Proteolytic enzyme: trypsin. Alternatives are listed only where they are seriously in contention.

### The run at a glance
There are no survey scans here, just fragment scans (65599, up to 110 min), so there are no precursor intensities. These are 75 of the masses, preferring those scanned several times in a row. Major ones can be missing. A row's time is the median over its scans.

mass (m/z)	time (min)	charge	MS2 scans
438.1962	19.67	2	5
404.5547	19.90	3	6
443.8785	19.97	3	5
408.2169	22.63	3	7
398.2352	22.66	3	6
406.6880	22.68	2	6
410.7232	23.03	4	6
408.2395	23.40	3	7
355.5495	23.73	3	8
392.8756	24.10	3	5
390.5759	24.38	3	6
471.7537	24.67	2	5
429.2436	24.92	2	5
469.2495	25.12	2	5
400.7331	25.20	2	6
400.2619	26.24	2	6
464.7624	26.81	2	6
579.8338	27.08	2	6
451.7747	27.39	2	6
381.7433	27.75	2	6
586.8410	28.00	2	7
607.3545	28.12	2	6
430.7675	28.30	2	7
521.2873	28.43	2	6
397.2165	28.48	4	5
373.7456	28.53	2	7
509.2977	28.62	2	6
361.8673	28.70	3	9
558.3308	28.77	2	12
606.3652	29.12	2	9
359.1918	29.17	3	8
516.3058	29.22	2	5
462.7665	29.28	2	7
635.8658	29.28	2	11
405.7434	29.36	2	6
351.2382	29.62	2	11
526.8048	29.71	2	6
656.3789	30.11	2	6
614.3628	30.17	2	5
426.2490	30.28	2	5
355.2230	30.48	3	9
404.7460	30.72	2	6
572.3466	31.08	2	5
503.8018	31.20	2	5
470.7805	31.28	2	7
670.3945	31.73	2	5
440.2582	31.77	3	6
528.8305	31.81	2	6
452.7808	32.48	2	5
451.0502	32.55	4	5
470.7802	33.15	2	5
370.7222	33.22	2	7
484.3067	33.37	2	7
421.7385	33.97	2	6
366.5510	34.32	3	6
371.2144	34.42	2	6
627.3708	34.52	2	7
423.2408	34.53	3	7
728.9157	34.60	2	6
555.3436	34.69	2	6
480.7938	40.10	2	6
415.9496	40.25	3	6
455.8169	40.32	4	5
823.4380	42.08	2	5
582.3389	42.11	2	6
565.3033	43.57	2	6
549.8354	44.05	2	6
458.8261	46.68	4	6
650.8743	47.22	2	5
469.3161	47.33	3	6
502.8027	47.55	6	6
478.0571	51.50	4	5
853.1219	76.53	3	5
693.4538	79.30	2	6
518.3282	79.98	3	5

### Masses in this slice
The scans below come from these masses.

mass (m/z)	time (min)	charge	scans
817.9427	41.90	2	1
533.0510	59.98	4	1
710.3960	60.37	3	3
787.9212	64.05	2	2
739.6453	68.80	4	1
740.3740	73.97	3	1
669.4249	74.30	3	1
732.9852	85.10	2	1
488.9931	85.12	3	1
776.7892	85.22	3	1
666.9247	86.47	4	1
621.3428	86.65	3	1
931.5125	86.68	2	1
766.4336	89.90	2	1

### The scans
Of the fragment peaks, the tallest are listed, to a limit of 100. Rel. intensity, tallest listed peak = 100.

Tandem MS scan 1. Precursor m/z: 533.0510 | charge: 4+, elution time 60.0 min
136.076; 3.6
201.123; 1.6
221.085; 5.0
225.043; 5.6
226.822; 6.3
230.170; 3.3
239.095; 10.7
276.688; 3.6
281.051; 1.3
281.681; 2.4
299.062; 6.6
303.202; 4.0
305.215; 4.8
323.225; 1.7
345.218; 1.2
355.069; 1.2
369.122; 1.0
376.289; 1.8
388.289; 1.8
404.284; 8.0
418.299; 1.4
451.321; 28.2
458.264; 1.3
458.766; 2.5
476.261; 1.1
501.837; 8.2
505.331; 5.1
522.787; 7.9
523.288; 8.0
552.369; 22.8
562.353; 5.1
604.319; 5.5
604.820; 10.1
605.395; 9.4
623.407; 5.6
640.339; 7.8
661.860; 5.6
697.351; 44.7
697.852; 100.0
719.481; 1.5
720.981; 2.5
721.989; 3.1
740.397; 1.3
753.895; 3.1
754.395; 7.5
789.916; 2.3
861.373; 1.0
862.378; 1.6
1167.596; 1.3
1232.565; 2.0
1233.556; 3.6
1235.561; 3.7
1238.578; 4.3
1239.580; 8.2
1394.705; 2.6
Call: [TMTpro]-IDRPEEYADIATK[TMTpro] [99%]
Annotated peaks:
697.351	b(9)^2
451.321	y(1)
552.369	y(2)
605.395	y(3)-H2O
523.288	b(6)^2 iso1
522.787	b(6)^2
623.407	y(3)
604.319	b(7)^2
505.331	a(2)
305.215	cleaved tag
303.202	y(3)-H2O^2
276.688	y(2)^2
136.076	imm(Y)
753.895	b(10)^2
418.299	b(1)
458.264	b(5)^2
345.218	b(3)^2

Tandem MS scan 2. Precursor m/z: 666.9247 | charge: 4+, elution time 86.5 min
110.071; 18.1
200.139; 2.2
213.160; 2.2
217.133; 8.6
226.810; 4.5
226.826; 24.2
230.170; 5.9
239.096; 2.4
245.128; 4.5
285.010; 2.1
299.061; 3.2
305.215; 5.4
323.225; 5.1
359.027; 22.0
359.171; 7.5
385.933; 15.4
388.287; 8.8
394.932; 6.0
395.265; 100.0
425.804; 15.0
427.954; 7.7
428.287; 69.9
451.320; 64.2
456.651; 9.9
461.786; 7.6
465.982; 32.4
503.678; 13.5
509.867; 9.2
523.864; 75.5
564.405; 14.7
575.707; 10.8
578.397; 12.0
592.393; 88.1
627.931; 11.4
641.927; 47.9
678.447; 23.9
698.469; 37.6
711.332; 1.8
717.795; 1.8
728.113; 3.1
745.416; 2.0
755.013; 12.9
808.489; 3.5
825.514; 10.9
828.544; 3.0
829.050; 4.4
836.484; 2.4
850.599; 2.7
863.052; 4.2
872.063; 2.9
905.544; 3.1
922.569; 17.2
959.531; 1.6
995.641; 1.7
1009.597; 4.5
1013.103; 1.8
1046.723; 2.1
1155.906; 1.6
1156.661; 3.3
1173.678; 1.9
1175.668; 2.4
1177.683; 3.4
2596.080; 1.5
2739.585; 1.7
Call: [TMTpro]-LK[TMTpro]PVHVIIFSPFNIK[TMTpro] [99%]
Annotated peaks:
395.265	b(5)^3
592.393	b(5)^2
523.864	b(4)^2
428.287	b(6)^3
451.320	y(1)
641.927	b(6)^2
698.469	b(7)^2
465.982	b(7)^3
678.447	y(3)
110.071	imm(H)
922.569	y(5)
425.804	b(2)^2
564.405	y(2)
503.678	b(8)^3
755.013	b(8)^2
825.514	y(4)
217.133	int PF-CO
461.786	y(5)^2
359.171	int PFN
305.215	cleaved tag
245.128	int PF
1009.597	y(6)
829.050	b(9)^2 iso1
863.052	b(10)-H2O^2
808.489	y(4)-NH3
1156.661	y(7)
905.544	y(5)-NH3
828.544	b(9)^2
872.063	b(10)^2
850.599	b(2)
213.160	int VI
1046.723	b(4)

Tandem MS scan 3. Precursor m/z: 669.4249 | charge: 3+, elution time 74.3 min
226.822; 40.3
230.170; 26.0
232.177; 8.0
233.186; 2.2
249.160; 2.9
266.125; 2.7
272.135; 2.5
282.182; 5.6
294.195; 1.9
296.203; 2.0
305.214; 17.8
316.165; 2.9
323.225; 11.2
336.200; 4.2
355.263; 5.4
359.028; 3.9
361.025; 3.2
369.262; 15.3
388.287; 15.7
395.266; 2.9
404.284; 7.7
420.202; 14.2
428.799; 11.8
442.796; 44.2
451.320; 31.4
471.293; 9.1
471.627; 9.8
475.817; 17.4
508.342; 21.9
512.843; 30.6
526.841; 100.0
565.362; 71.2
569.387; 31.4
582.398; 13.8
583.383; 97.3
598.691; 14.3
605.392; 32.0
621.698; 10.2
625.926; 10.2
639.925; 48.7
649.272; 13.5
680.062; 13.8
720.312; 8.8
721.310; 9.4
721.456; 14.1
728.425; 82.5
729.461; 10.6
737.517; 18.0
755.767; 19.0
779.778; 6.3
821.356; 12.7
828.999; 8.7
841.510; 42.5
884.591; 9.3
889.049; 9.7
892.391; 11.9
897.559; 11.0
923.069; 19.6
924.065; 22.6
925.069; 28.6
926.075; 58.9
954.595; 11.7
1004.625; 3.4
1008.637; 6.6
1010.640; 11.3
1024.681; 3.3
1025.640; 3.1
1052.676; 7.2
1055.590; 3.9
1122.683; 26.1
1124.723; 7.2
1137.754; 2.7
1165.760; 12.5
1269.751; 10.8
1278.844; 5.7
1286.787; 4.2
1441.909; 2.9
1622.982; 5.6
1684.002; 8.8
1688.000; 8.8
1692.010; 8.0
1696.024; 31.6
Call: [TMTpro]-K[TMTpro]FPAIIYGGK[TMTpro] [99%]
Annotated peaks:
526.841	b(4)^2
583.383	b(5)^2
728.425	y(4)
565.362	y(3)
639.925	b(6)^2
442.796	b(2)^2
841.510	y(5)
451.320	y(1)
1122.683	y(8)
508.342	y(2)
737.517	b(1)
305.214	cleaved tag
369.262	b(1)^2
721.456	b(7)^2
1165.760	b(5)
954.595	y(6)
1269.751	y(9)
884.591	b(2)
1052.676	b(4)
1278.844	b(6)
282.182	int PAI
1024.681	a(4)
1025.640	y(7)
316.165	int FPA
1441.909	b(7)
395.266	int PAII

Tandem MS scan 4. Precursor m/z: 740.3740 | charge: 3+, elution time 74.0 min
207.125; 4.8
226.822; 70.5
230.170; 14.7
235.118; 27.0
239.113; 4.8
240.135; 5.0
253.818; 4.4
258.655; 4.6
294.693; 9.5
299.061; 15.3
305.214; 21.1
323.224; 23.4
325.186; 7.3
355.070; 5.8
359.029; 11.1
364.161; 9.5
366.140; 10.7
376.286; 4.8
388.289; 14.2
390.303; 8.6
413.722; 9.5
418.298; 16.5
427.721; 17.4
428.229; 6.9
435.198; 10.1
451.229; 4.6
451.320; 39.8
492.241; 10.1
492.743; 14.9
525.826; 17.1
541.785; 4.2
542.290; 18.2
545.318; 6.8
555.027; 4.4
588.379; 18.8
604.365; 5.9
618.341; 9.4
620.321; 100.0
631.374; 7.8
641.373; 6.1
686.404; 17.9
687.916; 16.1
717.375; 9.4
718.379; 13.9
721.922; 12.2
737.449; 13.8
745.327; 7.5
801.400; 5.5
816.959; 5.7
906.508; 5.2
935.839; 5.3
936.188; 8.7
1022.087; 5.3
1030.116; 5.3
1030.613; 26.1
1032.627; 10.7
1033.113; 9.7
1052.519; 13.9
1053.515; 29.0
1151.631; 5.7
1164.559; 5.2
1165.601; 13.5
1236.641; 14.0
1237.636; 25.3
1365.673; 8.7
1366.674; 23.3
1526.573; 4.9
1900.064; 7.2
Call: [TMTpro]-AEDPHEAIGSAYEWIAR [90%]
Annotated peaks:
620.321	b(3)
305.214	cleaved tag
427.721	b(5)^2
1236.641	y(11)
1052.519	y(9)
1165.601	y(10)
435.198	int PHEA
492.241	b(6)^2
364.161	int PHE
717.375	b(4)
1365.673	y(12)
545.318	y(4)
451.229	int HEAI

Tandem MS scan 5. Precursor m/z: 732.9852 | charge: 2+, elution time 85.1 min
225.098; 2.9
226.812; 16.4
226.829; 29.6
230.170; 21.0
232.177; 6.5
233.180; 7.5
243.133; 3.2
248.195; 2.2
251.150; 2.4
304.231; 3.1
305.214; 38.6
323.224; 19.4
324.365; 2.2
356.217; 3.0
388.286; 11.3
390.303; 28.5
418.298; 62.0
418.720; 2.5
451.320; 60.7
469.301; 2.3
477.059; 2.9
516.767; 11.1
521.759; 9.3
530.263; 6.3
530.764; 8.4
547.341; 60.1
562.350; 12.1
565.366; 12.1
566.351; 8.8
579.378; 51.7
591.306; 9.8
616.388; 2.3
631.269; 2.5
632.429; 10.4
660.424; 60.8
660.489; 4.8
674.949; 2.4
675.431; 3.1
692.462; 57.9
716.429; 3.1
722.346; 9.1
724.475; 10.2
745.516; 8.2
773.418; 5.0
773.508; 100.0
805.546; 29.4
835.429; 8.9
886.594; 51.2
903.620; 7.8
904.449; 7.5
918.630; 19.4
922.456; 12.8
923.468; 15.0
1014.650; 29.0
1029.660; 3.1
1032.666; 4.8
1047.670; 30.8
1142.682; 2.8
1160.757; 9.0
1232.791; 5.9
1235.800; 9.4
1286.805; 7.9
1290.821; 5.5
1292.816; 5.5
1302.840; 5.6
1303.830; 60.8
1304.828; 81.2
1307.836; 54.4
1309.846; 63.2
Call: [TMTpro]-IELLLQK[TMTpro] [90%]
Annotated peaks:
773.508	b(4)
418.298	b(1)
660.424	b(3)
451.320	y(1)
547.341	b(2)
692.462	y(3)
579.378	y(2)
886.594	b(5)
305.214	cleaved tag
1047.670	y(6)
805.546	y(4)
1014.650	b(6)
390.303	a(1)
918.630	y(5)
562.350	y(2)-NH3
632.429	a(3)
724.475	p-NH3^2
745.516	a(4)
243.133	int EL
1029.660	y(6)-H2O
675.431	y(3)-NH3
356.217	int ELL
469.301	int ELLL

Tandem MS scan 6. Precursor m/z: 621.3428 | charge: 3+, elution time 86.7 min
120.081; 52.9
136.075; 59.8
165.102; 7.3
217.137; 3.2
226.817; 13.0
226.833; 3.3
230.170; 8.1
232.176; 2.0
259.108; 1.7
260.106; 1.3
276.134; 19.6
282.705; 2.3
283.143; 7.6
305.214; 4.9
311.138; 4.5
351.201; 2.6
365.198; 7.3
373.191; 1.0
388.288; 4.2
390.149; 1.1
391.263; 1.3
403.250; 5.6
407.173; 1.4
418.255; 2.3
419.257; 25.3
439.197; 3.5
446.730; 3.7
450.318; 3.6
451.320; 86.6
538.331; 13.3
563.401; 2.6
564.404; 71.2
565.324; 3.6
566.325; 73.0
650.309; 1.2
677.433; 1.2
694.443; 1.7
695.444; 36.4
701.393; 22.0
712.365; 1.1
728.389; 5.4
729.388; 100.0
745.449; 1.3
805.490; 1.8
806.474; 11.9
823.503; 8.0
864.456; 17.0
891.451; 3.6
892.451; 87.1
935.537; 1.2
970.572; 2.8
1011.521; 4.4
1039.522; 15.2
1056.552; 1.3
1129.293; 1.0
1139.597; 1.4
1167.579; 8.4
Call: [TMTpro]-NFYYFQMLK[TMTpro] [99%]
Annotated peaks:
729.388	b(3)
892.451	b(4)
451.320	y(1)
566.325	b(2)
564.404	y(2)
136.075	imm(Y)
120.081	imm(F)
695.444	y(3)
419.257	b(1)
701.393	a(3)
276.134	int FQ
864.456	a(4)
1039.522	b(5)
538.331	a(2)
806.474	y(4)-NH3
1167.579	b(6)
823.503	y(4)
283.143	int FY-CO
305.214	cleaved tag
311.138	int FY
1011.521	a(5)
439.197	int YFQ
970.572	y(5)
282.705	y(2)^2
805.490	y(4)-H2O
407.173	int FQM
260.106	int QM
391.263	a(1)
677.433	y(3)-H2O
712.365	b(3)-NH3
373.191	int QML

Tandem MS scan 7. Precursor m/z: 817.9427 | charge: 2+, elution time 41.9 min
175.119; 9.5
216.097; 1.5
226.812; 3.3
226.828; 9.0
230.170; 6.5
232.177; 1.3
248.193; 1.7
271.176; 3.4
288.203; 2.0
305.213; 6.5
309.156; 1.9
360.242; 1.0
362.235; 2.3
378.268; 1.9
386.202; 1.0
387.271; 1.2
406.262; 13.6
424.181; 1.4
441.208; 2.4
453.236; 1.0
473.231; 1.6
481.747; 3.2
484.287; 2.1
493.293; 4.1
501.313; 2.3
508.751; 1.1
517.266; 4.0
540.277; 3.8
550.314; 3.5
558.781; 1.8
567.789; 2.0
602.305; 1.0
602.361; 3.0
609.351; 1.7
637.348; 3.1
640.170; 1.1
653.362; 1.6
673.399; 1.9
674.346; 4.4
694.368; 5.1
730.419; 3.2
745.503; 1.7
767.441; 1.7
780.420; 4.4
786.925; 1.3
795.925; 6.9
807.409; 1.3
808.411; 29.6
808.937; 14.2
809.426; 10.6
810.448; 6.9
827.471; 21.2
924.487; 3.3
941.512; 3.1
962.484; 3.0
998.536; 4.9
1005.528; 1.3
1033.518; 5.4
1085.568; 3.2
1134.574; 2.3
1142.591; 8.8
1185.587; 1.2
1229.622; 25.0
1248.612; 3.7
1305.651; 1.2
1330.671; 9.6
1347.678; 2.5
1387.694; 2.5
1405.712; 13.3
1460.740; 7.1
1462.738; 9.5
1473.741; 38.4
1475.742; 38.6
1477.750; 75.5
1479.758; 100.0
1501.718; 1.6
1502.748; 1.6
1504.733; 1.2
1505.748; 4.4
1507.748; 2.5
Call: [TMTpro]-TSGSGNPGATNVLR [99%]
Annotated peaks:
808.411	b(6)
1229.622	y(13)
827.471	y(8)
808.937	p-H2O^2
406.262	b(1)
809.426	p-NH3^2
175.119	y(1)
1142.591	y(12)
810.448	y(8)-NH3
305.213	cleaved tag
1033.518	b(9)
694.368	b(5)
998.536	y(10)
780.420	a(6)
493.293	b(2)
540.277	int PGATNV
1248.612	b(11)
550.314	b(3)
271.176	y(2)-NH3
924.487	y(9)-NH3
1085.568	y(11)
730.419	y(7)
637.348	b(4)
941.512	y(9)
602.361	y(5)
962.484	b(8)
1347.678	b(12)
441.208	int PGATN
1134.574	b(10)
501.313	y(4)
484.287	y(4)-NH3
288.203	y(2)
673.399	y(6)
378.268	a(1)
609.351	a(4)
1005.528	a(9)
387.271	y(3)
386.202	int ATNV

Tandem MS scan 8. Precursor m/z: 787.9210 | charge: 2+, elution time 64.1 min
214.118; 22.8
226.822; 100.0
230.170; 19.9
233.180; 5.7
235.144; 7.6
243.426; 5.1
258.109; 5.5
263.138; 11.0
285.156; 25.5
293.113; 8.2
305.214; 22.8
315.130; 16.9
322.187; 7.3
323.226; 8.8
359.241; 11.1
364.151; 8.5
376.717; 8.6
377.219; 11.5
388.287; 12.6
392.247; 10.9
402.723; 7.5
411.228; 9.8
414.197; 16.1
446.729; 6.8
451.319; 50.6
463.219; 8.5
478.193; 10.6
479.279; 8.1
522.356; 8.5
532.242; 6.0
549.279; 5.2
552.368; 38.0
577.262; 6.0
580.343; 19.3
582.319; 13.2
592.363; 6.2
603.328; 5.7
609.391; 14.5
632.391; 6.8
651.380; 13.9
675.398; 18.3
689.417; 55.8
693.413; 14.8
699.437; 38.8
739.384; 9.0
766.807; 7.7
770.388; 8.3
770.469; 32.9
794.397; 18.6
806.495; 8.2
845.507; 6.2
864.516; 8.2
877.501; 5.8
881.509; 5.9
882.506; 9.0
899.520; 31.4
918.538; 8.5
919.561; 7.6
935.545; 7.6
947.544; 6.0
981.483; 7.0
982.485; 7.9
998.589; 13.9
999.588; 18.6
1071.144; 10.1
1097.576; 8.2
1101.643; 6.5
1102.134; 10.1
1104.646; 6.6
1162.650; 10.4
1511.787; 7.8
Call: VNAEYVEAFTK[TMTpro] [99%]
Annotated peaks:
451.319	y(1)
699.437	y(3)
552.368	y(2)
770.469	y(4)
899.520	y(5)
285.156	b(3)
214.118	b(2)
305.214	cleaved tag
315.130	int NAE
414.197	b(4)
998.589	y(6)
478.193	int NAEY
463.219	int AEYV
364.151	int AEY
577.262	b(5)
881.509	y(5)-H2O

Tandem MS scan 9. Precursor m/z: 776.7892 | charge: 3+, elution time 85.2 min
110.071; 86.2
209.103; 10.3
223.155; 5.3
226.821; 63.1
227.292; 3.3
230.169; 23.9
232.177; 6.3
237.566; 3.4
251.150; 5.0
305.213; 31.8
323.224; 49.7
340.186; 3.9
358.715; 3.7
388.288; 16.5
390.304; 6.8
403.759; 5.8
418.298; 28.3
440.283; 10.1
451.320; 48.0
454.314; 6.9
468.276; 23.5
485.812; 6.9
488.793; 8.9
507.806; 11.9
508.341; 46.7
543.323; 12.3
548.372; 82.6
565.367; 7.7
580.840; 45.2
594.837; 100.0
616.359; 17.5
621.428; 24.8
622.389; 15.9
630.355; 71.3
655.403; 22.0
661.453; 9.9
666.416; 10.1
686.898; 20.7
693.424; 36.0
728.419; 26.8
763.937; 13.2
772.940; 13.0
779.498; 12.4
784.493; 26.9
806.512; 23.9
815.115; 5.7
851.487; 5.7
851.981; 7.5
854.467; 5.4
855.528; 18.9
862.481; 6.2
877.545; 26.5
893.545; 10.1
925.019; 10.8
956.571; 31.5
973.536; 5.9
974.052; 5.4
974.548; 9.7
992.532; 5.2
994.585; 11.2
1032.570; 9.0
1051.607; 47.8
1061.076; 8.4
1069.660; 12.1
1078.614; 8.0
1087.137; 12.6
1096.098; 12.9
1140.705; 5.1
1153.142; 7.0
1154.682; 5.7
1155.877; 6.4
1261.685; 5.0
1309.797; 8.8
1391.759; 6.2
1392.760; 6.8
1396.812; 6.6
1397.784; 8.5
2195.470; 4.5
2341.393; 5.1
Call: [TMTpro]-LFTLNTGHAITAYLGK[TMTpro] [99%]
Annotated peaks:
594.837	b(8)^2
110.071	imm(H)
630.355	b(9)^2
451.320	y(1)
1051.607	b(7)
508.341	y(2)
305.213	cleaved tag
956.571	y(6)
418.298	b(1)
784.493	y(4)
728.419	b(11)-H2O^2
621.428	y(3)
686.898	b(10)^2
855.528	y(5)
763.937	b(12)-H2O^2
772.940	b(12)^2
779.498	b(4)
1069.660	y(7)
994.585	b(6)
209.103	int HA
666.416	b(3)
893.545	b(5)
565.367	b(2)
390.304	a(1)
854.467	b(13)^2
1140.705	y(8)

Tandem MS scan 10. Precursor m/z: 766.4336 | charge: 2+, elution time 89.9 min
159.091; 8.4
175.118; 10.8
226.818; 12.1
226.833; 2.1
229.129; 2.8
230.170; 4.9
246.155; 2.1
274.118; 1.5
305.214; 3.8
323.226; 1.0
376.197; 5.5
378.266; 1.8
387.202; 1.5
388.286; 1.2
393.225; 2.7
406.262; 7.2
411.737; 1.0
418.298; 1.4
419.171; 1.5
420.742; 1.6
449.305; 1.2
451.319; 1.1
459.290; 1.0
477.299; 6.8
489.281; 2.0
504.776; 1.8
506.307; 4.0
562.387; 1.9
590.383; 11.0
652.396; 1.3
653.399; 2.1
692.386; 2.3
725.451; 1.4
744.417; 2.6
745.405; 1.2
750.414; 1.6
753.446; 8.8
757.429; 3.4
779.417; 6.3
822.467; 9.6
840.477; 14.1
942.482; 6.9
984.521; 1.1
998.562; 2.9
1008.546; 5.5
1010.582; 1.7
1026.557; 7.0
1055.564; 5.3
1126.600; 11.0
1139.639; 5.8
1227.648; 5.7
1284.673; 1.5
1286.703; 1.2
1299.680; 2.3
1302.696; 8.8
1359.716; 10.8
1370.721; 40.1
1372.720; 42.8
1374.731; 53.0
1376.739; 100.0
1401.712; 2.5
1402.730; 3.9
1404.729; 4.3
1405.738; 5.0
Call: [TMTpro]-TALYSWLFAR [99%]
Annotated peaks:
840.477	b(5)
1126.600	y(9)
590.383	b(3)
175.118	y(1)
822.467	b(5)-H2O
753.446	b(4)
159.091	imm(W)
406.262	b(1)
1026.557	b(6)
942.482	y(7)
477.299	b(2)
779.417	y(6)
1139.639	b(7)
1008.546	b(6)-H2O
376.197	y(3)-NH3
1055.564	y(8)
506.307	y(4)
305.214	cleaved tag
757.429	p-H2O^2
998.562	a(6)
229.129	y(2)-NH3
393.225	y(3)
692.386	y(5)
246.155	y(2)
489.281	y(4)-NH3
562.387	a(3)
378.266	a(1)
387.202	int SWL
725.451	a(4)
1286.703	b(8)
449.305	a(2)
459.290	b(2)-H2O

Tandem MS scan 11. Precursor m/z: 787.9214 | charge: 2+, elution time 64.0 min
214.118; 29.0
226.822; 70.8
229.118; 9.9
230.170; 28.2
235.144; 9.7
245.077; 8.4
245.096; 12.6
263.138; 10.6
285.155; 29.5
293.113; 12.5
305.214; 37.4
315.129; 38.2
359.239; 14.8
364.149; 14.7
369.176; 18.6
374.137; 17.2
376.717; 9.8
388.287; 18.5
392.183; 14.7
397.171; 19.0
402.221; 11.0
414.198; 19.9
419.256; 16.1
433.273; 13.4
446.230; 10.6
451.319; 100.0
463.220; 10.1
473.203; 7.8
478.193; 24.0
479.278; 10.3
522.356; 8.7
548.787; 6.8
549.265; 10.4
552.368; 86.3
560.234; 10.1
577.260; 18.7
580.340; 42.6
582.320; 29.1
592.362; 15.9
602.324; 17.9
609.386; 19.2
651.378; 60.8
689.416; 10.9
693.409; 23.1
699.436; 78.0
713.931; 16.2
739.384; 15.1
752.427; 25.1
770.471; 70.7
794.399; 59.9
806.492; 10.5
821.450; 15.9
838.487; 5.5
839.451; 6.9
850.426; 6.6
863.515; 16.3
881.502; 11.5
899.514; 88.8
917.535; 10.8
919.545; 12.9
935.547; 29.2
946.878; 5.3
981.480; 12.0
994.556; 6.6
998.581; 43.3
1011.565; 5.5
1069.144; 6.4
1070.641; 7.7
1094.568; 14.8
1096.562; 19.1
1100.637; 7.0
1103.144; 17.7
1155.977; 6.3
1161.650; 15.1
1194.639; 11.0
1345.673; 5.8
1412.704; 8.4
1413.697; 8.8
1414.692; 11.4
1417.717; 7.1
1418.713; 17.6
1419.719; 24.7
The same precursor as scan 8 and at about the same time. Recurring here: that scan's b(4), b(5), y(1), y(2), y(3), y(4), y(5) and y(6).
Call: VNAEYVEAFTK[TMTpro] [99%]
Annotated peaks:
451.319	y(1)
899.514	y(5)
552.368	y(2)
699.436	y(3)
770.471	y(4)
998.581	y(6)
315.129	int NAE
305.214	cleaved tag
285.155	b(3)
214.118	b(2)
478.193	int NAEY
414.198	b(4)
397.171	b(4)-NH3
577.260	b(5)
1161.650	y(7)
364.149	int AEY
392.183	int EYV
881.502	y(5)-H2O
549.265	a(5)
463.220	int AEYV
560.234	b(5)-NH3

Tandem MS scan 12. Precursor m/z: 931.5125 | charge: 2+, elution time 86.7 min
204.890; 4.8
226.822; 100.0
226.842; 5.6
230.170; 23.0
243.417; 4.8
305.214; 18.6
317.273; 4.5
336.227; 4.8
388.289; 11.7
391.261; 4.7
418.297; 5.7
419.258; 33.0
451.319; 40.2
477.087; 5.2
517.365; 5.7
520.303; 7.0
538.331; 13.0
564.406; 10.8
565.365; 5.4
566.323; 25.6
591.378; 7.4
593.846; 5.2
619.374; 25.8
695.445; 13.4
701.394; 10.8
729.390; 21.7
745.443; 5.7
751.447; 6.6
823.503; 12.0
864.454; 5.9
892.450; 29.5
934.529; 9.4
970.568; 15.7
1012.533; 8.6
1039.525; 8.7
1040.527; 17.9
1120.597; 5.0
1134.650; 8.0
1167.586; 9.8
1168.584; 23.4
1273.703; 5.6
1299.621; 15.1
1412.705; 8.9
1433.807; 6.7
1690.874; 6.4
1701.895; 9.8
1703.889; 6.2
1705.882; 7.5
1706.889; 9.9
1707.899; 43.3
Same neutral mass as scan 6, in a different charge state and at about the same time. Shared peaks include scan 6's b(4), b(5), b(6), y(1), y(2), y(3), y(4) and y(5).
Call: [TMTpro]-NFYYFQMLK[TMTpro] [99%]
Annotated peaks:
451.319	y(1)
419.258	b(1)
892.450	b(4)
566.323	b(2)
729.390	b(3)
305.214	cleaved tag
970.568	y(5)
695.445	y(3)
538.331	a(2)
823.503	y(4)
564.406	y(2)
701.394	a(3)
1167.586	b(6)
1039.525	b(5)
864.454	a(4)
391.261	a(1)

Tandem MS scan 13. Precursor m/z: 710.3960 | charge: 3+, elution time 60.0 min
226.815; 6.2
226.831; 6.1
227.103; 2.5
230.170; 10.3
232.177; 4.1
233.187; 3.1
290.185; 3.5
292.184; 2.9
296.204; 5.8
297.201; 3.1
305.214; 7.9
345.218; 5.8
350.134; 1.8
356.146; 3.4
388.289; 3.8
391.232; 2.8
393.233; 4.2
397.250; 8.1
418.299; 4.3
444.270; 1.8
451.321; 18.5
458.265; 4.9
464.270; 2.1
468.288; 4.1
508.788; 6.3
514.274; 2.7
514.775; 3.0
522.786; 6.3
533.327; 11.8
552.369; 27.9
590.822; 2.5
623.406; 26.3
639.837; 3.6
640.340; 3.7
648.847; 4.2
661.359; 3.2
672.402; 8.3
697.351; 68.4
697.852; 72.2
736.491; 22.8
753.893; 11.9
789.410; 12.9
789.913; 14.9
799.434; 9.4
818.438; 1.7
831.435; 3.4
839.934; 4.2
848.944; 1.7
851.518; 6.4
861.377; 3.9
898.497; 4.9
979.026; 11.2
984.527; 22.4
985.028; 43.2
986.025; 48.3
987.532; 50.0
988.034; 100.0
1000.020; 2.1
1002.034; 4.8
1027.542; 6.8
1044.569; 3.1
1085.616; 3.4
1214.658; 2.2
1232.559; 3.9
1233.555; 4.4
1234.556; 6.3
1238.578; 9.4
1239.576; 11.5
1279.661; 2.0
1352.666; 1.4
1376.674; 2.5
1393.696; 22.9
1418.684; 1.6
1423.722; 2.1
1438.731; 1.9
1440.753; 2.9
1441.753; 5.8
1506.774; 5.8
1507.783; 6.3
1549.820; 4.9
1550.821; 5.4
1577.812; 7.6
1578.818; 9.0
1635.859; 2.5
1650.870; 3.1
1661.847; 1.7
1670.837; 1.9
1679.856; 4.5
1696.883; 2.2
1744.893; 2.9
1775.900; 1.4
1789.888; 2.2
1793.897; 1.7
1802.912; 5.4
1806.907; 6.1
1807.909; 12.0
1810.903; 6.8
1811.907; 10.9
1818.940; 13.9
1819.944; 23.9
The same neutral mass as scan 1, in a different charge state and at about the same time. Shared peaks include that scan's b(3)^2, b(5)^2, b(6)^2, b(9)^2, b(10)^2, y(1), y(2) and y(3).
Call: [TMTpro]-IDRPEEYADIATK[TMTpro] [99%]
Annotated peaks:
697.852	b(9)^2 iso1
697.351	b(9)^2
552.369	y(2)
623.406	y(3)
1393.696	b(9)
736.491	y(4)
451.321	y(1)
789.913	b(11)^2 iso1
789.410	b(11)^2
753.893	b(10)^2
533.327	b(2)
1578.818	b(11) iso1
672.402	b(3)-NH3
305.214	cleaved tag
1577.812	b(11)
1027.542	b(6)-NH3
851.518	y(5)
522.786	b(6)^2
1507.783	b(10) iso1
345.218	b(3)^2
1506.774	b(10)
1550.821	a(11) iso1
1549.820	a(11)
458.265	b(5)^2
898.497	b(5)-NH3
418.299	b(1)
839.934	b(12)^2
640.340	b(8)^2 iso1
639.837	b(8)^2
1085.616	y(7)
356.146	int PEE
1044.569	b(6)
514.775	b(6)-NH3^2 iso1
1440.753	y(10)
514.274	b(6)-NH3^2
1376.674	b(9)-NH3
1214.658	y(8)
1423.722	y(10)-NH3
350.134	int YAD
1661.847	b(12)-NH3

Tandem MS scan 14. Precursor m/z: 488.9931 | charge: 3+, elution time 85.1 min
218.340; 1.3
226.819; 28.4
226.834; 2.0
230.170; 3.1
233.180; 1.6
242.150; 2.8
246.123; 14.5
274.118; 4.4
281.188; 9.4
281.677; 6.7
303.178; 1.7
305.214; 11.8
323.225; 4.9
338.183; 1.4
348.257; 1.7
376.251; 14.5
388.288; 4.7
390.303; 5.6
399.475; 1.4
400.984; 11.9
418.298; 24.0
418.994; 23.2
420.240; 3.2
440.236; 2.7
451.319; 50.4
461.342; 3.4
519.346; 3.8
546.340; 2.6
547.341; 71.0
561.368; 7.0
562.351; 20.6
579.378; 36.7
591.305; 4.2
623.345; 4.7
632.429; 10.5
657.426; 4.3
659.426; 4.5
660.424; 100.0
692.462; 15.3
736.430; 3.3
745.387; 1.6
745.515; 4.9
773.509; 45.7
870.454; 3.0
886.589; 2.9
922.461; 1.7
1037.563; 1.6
Same neutral mass as scan 5, at another charge and at about the same time. The peaks in common include scan 5's b(1), b(2), b(3), b(4), b(5), y(1), y(2) and y(3).
Call: [TMTpro]-IELLLQK[TMTpro] [90%]
Annotated peaks:
660.424	b(3)
547.341	b(2)
451.319	y(1)
773.509	b(4)
579.378	y(2)
418.298	b(1)
562.351	y(2)-NH3
692.462	y(3)
305.214	cleaved tag
632.429	a(3)
561.368	y(2)-H2O
281.677	y(2)-NH3^2
390.303	a(1)
745.515	a(4)
519.346	a(2)
886.589	b(5)
242.150	int LQ

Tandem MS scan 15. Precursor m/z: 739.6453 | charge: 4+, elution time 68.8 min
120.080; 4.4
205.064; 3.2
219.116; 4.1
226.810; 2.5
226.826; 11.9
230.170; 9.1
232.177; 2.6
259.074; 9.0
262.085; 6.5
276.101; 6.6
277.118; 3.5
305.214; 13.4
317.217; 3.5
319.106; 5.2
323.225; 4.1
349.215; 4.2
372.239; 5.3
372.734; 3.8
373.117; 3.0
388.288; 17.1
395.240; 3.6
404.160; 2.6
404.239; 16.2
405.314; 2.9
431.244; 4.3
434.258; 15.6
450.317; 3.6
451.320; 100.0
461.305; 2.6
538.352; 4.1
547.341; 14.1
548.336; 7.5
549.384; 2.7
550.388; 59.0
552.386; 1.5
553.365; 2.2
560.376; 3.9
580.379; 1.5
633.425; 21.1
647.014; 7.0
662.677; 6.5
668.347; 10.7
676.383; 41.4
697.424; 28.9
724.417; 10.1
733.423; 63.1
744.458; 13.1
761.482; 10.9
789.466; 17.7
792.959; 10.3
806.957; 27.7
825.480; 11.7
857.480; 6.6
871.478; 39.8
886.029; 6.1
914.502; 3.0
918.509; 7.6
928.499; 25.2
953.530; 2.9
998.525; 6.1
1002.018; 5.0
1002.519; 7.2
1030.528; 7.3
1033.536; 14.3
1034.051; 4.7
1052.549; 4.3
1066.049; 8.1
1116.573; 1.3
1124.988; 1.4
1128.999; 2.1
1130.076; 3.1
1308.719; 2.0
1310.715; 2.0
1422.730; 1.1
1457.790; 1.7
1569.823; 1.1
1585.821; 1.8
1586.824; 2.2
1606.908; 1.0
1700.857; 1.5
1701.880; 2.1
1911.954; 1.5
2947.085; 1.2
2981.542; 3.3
Call: [TMTpro]-EIELEDK[TMTpro]FENM[Oxidation]GAQM[Oxidation]VK[TMTpro] [99%]
Annotated peaks:
451.320	y(1)
733.423	b(7)^2
550.388	y(2)
676.383	b(3)
871.478	b(9)^2
697.424	y(3)
806.957	b(8)^2
928.499	b(10)^2
633.425	y(3)-CH4SO
789.466	b(4)
434.258	b(1)
1033.536	b(6)
547.341	b(2)
305.214	cleaved tag
825.480	y(4)
761.482	y(4)-CH4SO
724.417	b(7)-H2O^2
1066.049	b(13)^2
918.509	b(5)
548.336	int DK[TMTpro]
1030.528	b(12)^2
1002.519	b(11)^2 iso1
276.101	int QM[Oxidation]
262.085	int NM[Oxidation]
319.106	int NM[Oxidation]G
1002.018	b(11)^2
120.080	imm(F)
349.215	y(3)^2
317.217	y(3)-CH4SO^2
277.118	int FE
205.064	int M[Oxidation]G
1130.076	b(14)^2
404.160	int M[Oxidation]GAQ
580.379	int K[TMTpro]F
552.386	int K[TMTpro]F-CO

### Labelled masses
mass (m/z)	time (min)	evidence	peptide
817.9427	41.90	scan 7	[TMTpro]-TSGSGNPGATNVLR
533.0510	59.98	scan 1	[TMTpro]-IDRPEEYADIATK[TMTpro]
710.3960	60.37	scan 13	[TMTpro]-IDRPEEYADIATK[TMTpro]
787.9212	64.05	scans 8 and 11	VNAEYVEAFTK[TMTpro]
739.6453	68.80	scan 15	[TMTpro]-EIELEDK[TMTpro]FENM[Oxidation]GAQM[Oxidation]VK[TMTpro]
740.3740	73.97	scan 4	[TMTpro]-AEDPHEAIGSAYEWIAR
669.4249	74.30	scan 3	[TMTpro]-K[TMTpro]FPAIIYGGK[TMTpro]
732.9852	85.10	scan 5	[TMTpro]-IELLLQK[TMTpro]
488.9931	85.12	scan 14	[TMTpro]-IELLLQK[TMTpro]
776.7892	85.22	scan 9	[TMTpro]-LFTLNTGHAITAYLGK[TMTpro]
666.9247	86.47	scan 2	[TMTpro]-LK[TMTpro]PVHVIIFSPFNIK[TMTpro]
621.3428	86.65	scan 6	[TMTpro]-NFYYFQMLK[TMTpro]
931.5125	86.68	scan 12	[TMTpro]-NFYYFQMLK[TMTpro]
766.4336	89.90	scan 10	[TMTpro]-TALYSWLFAR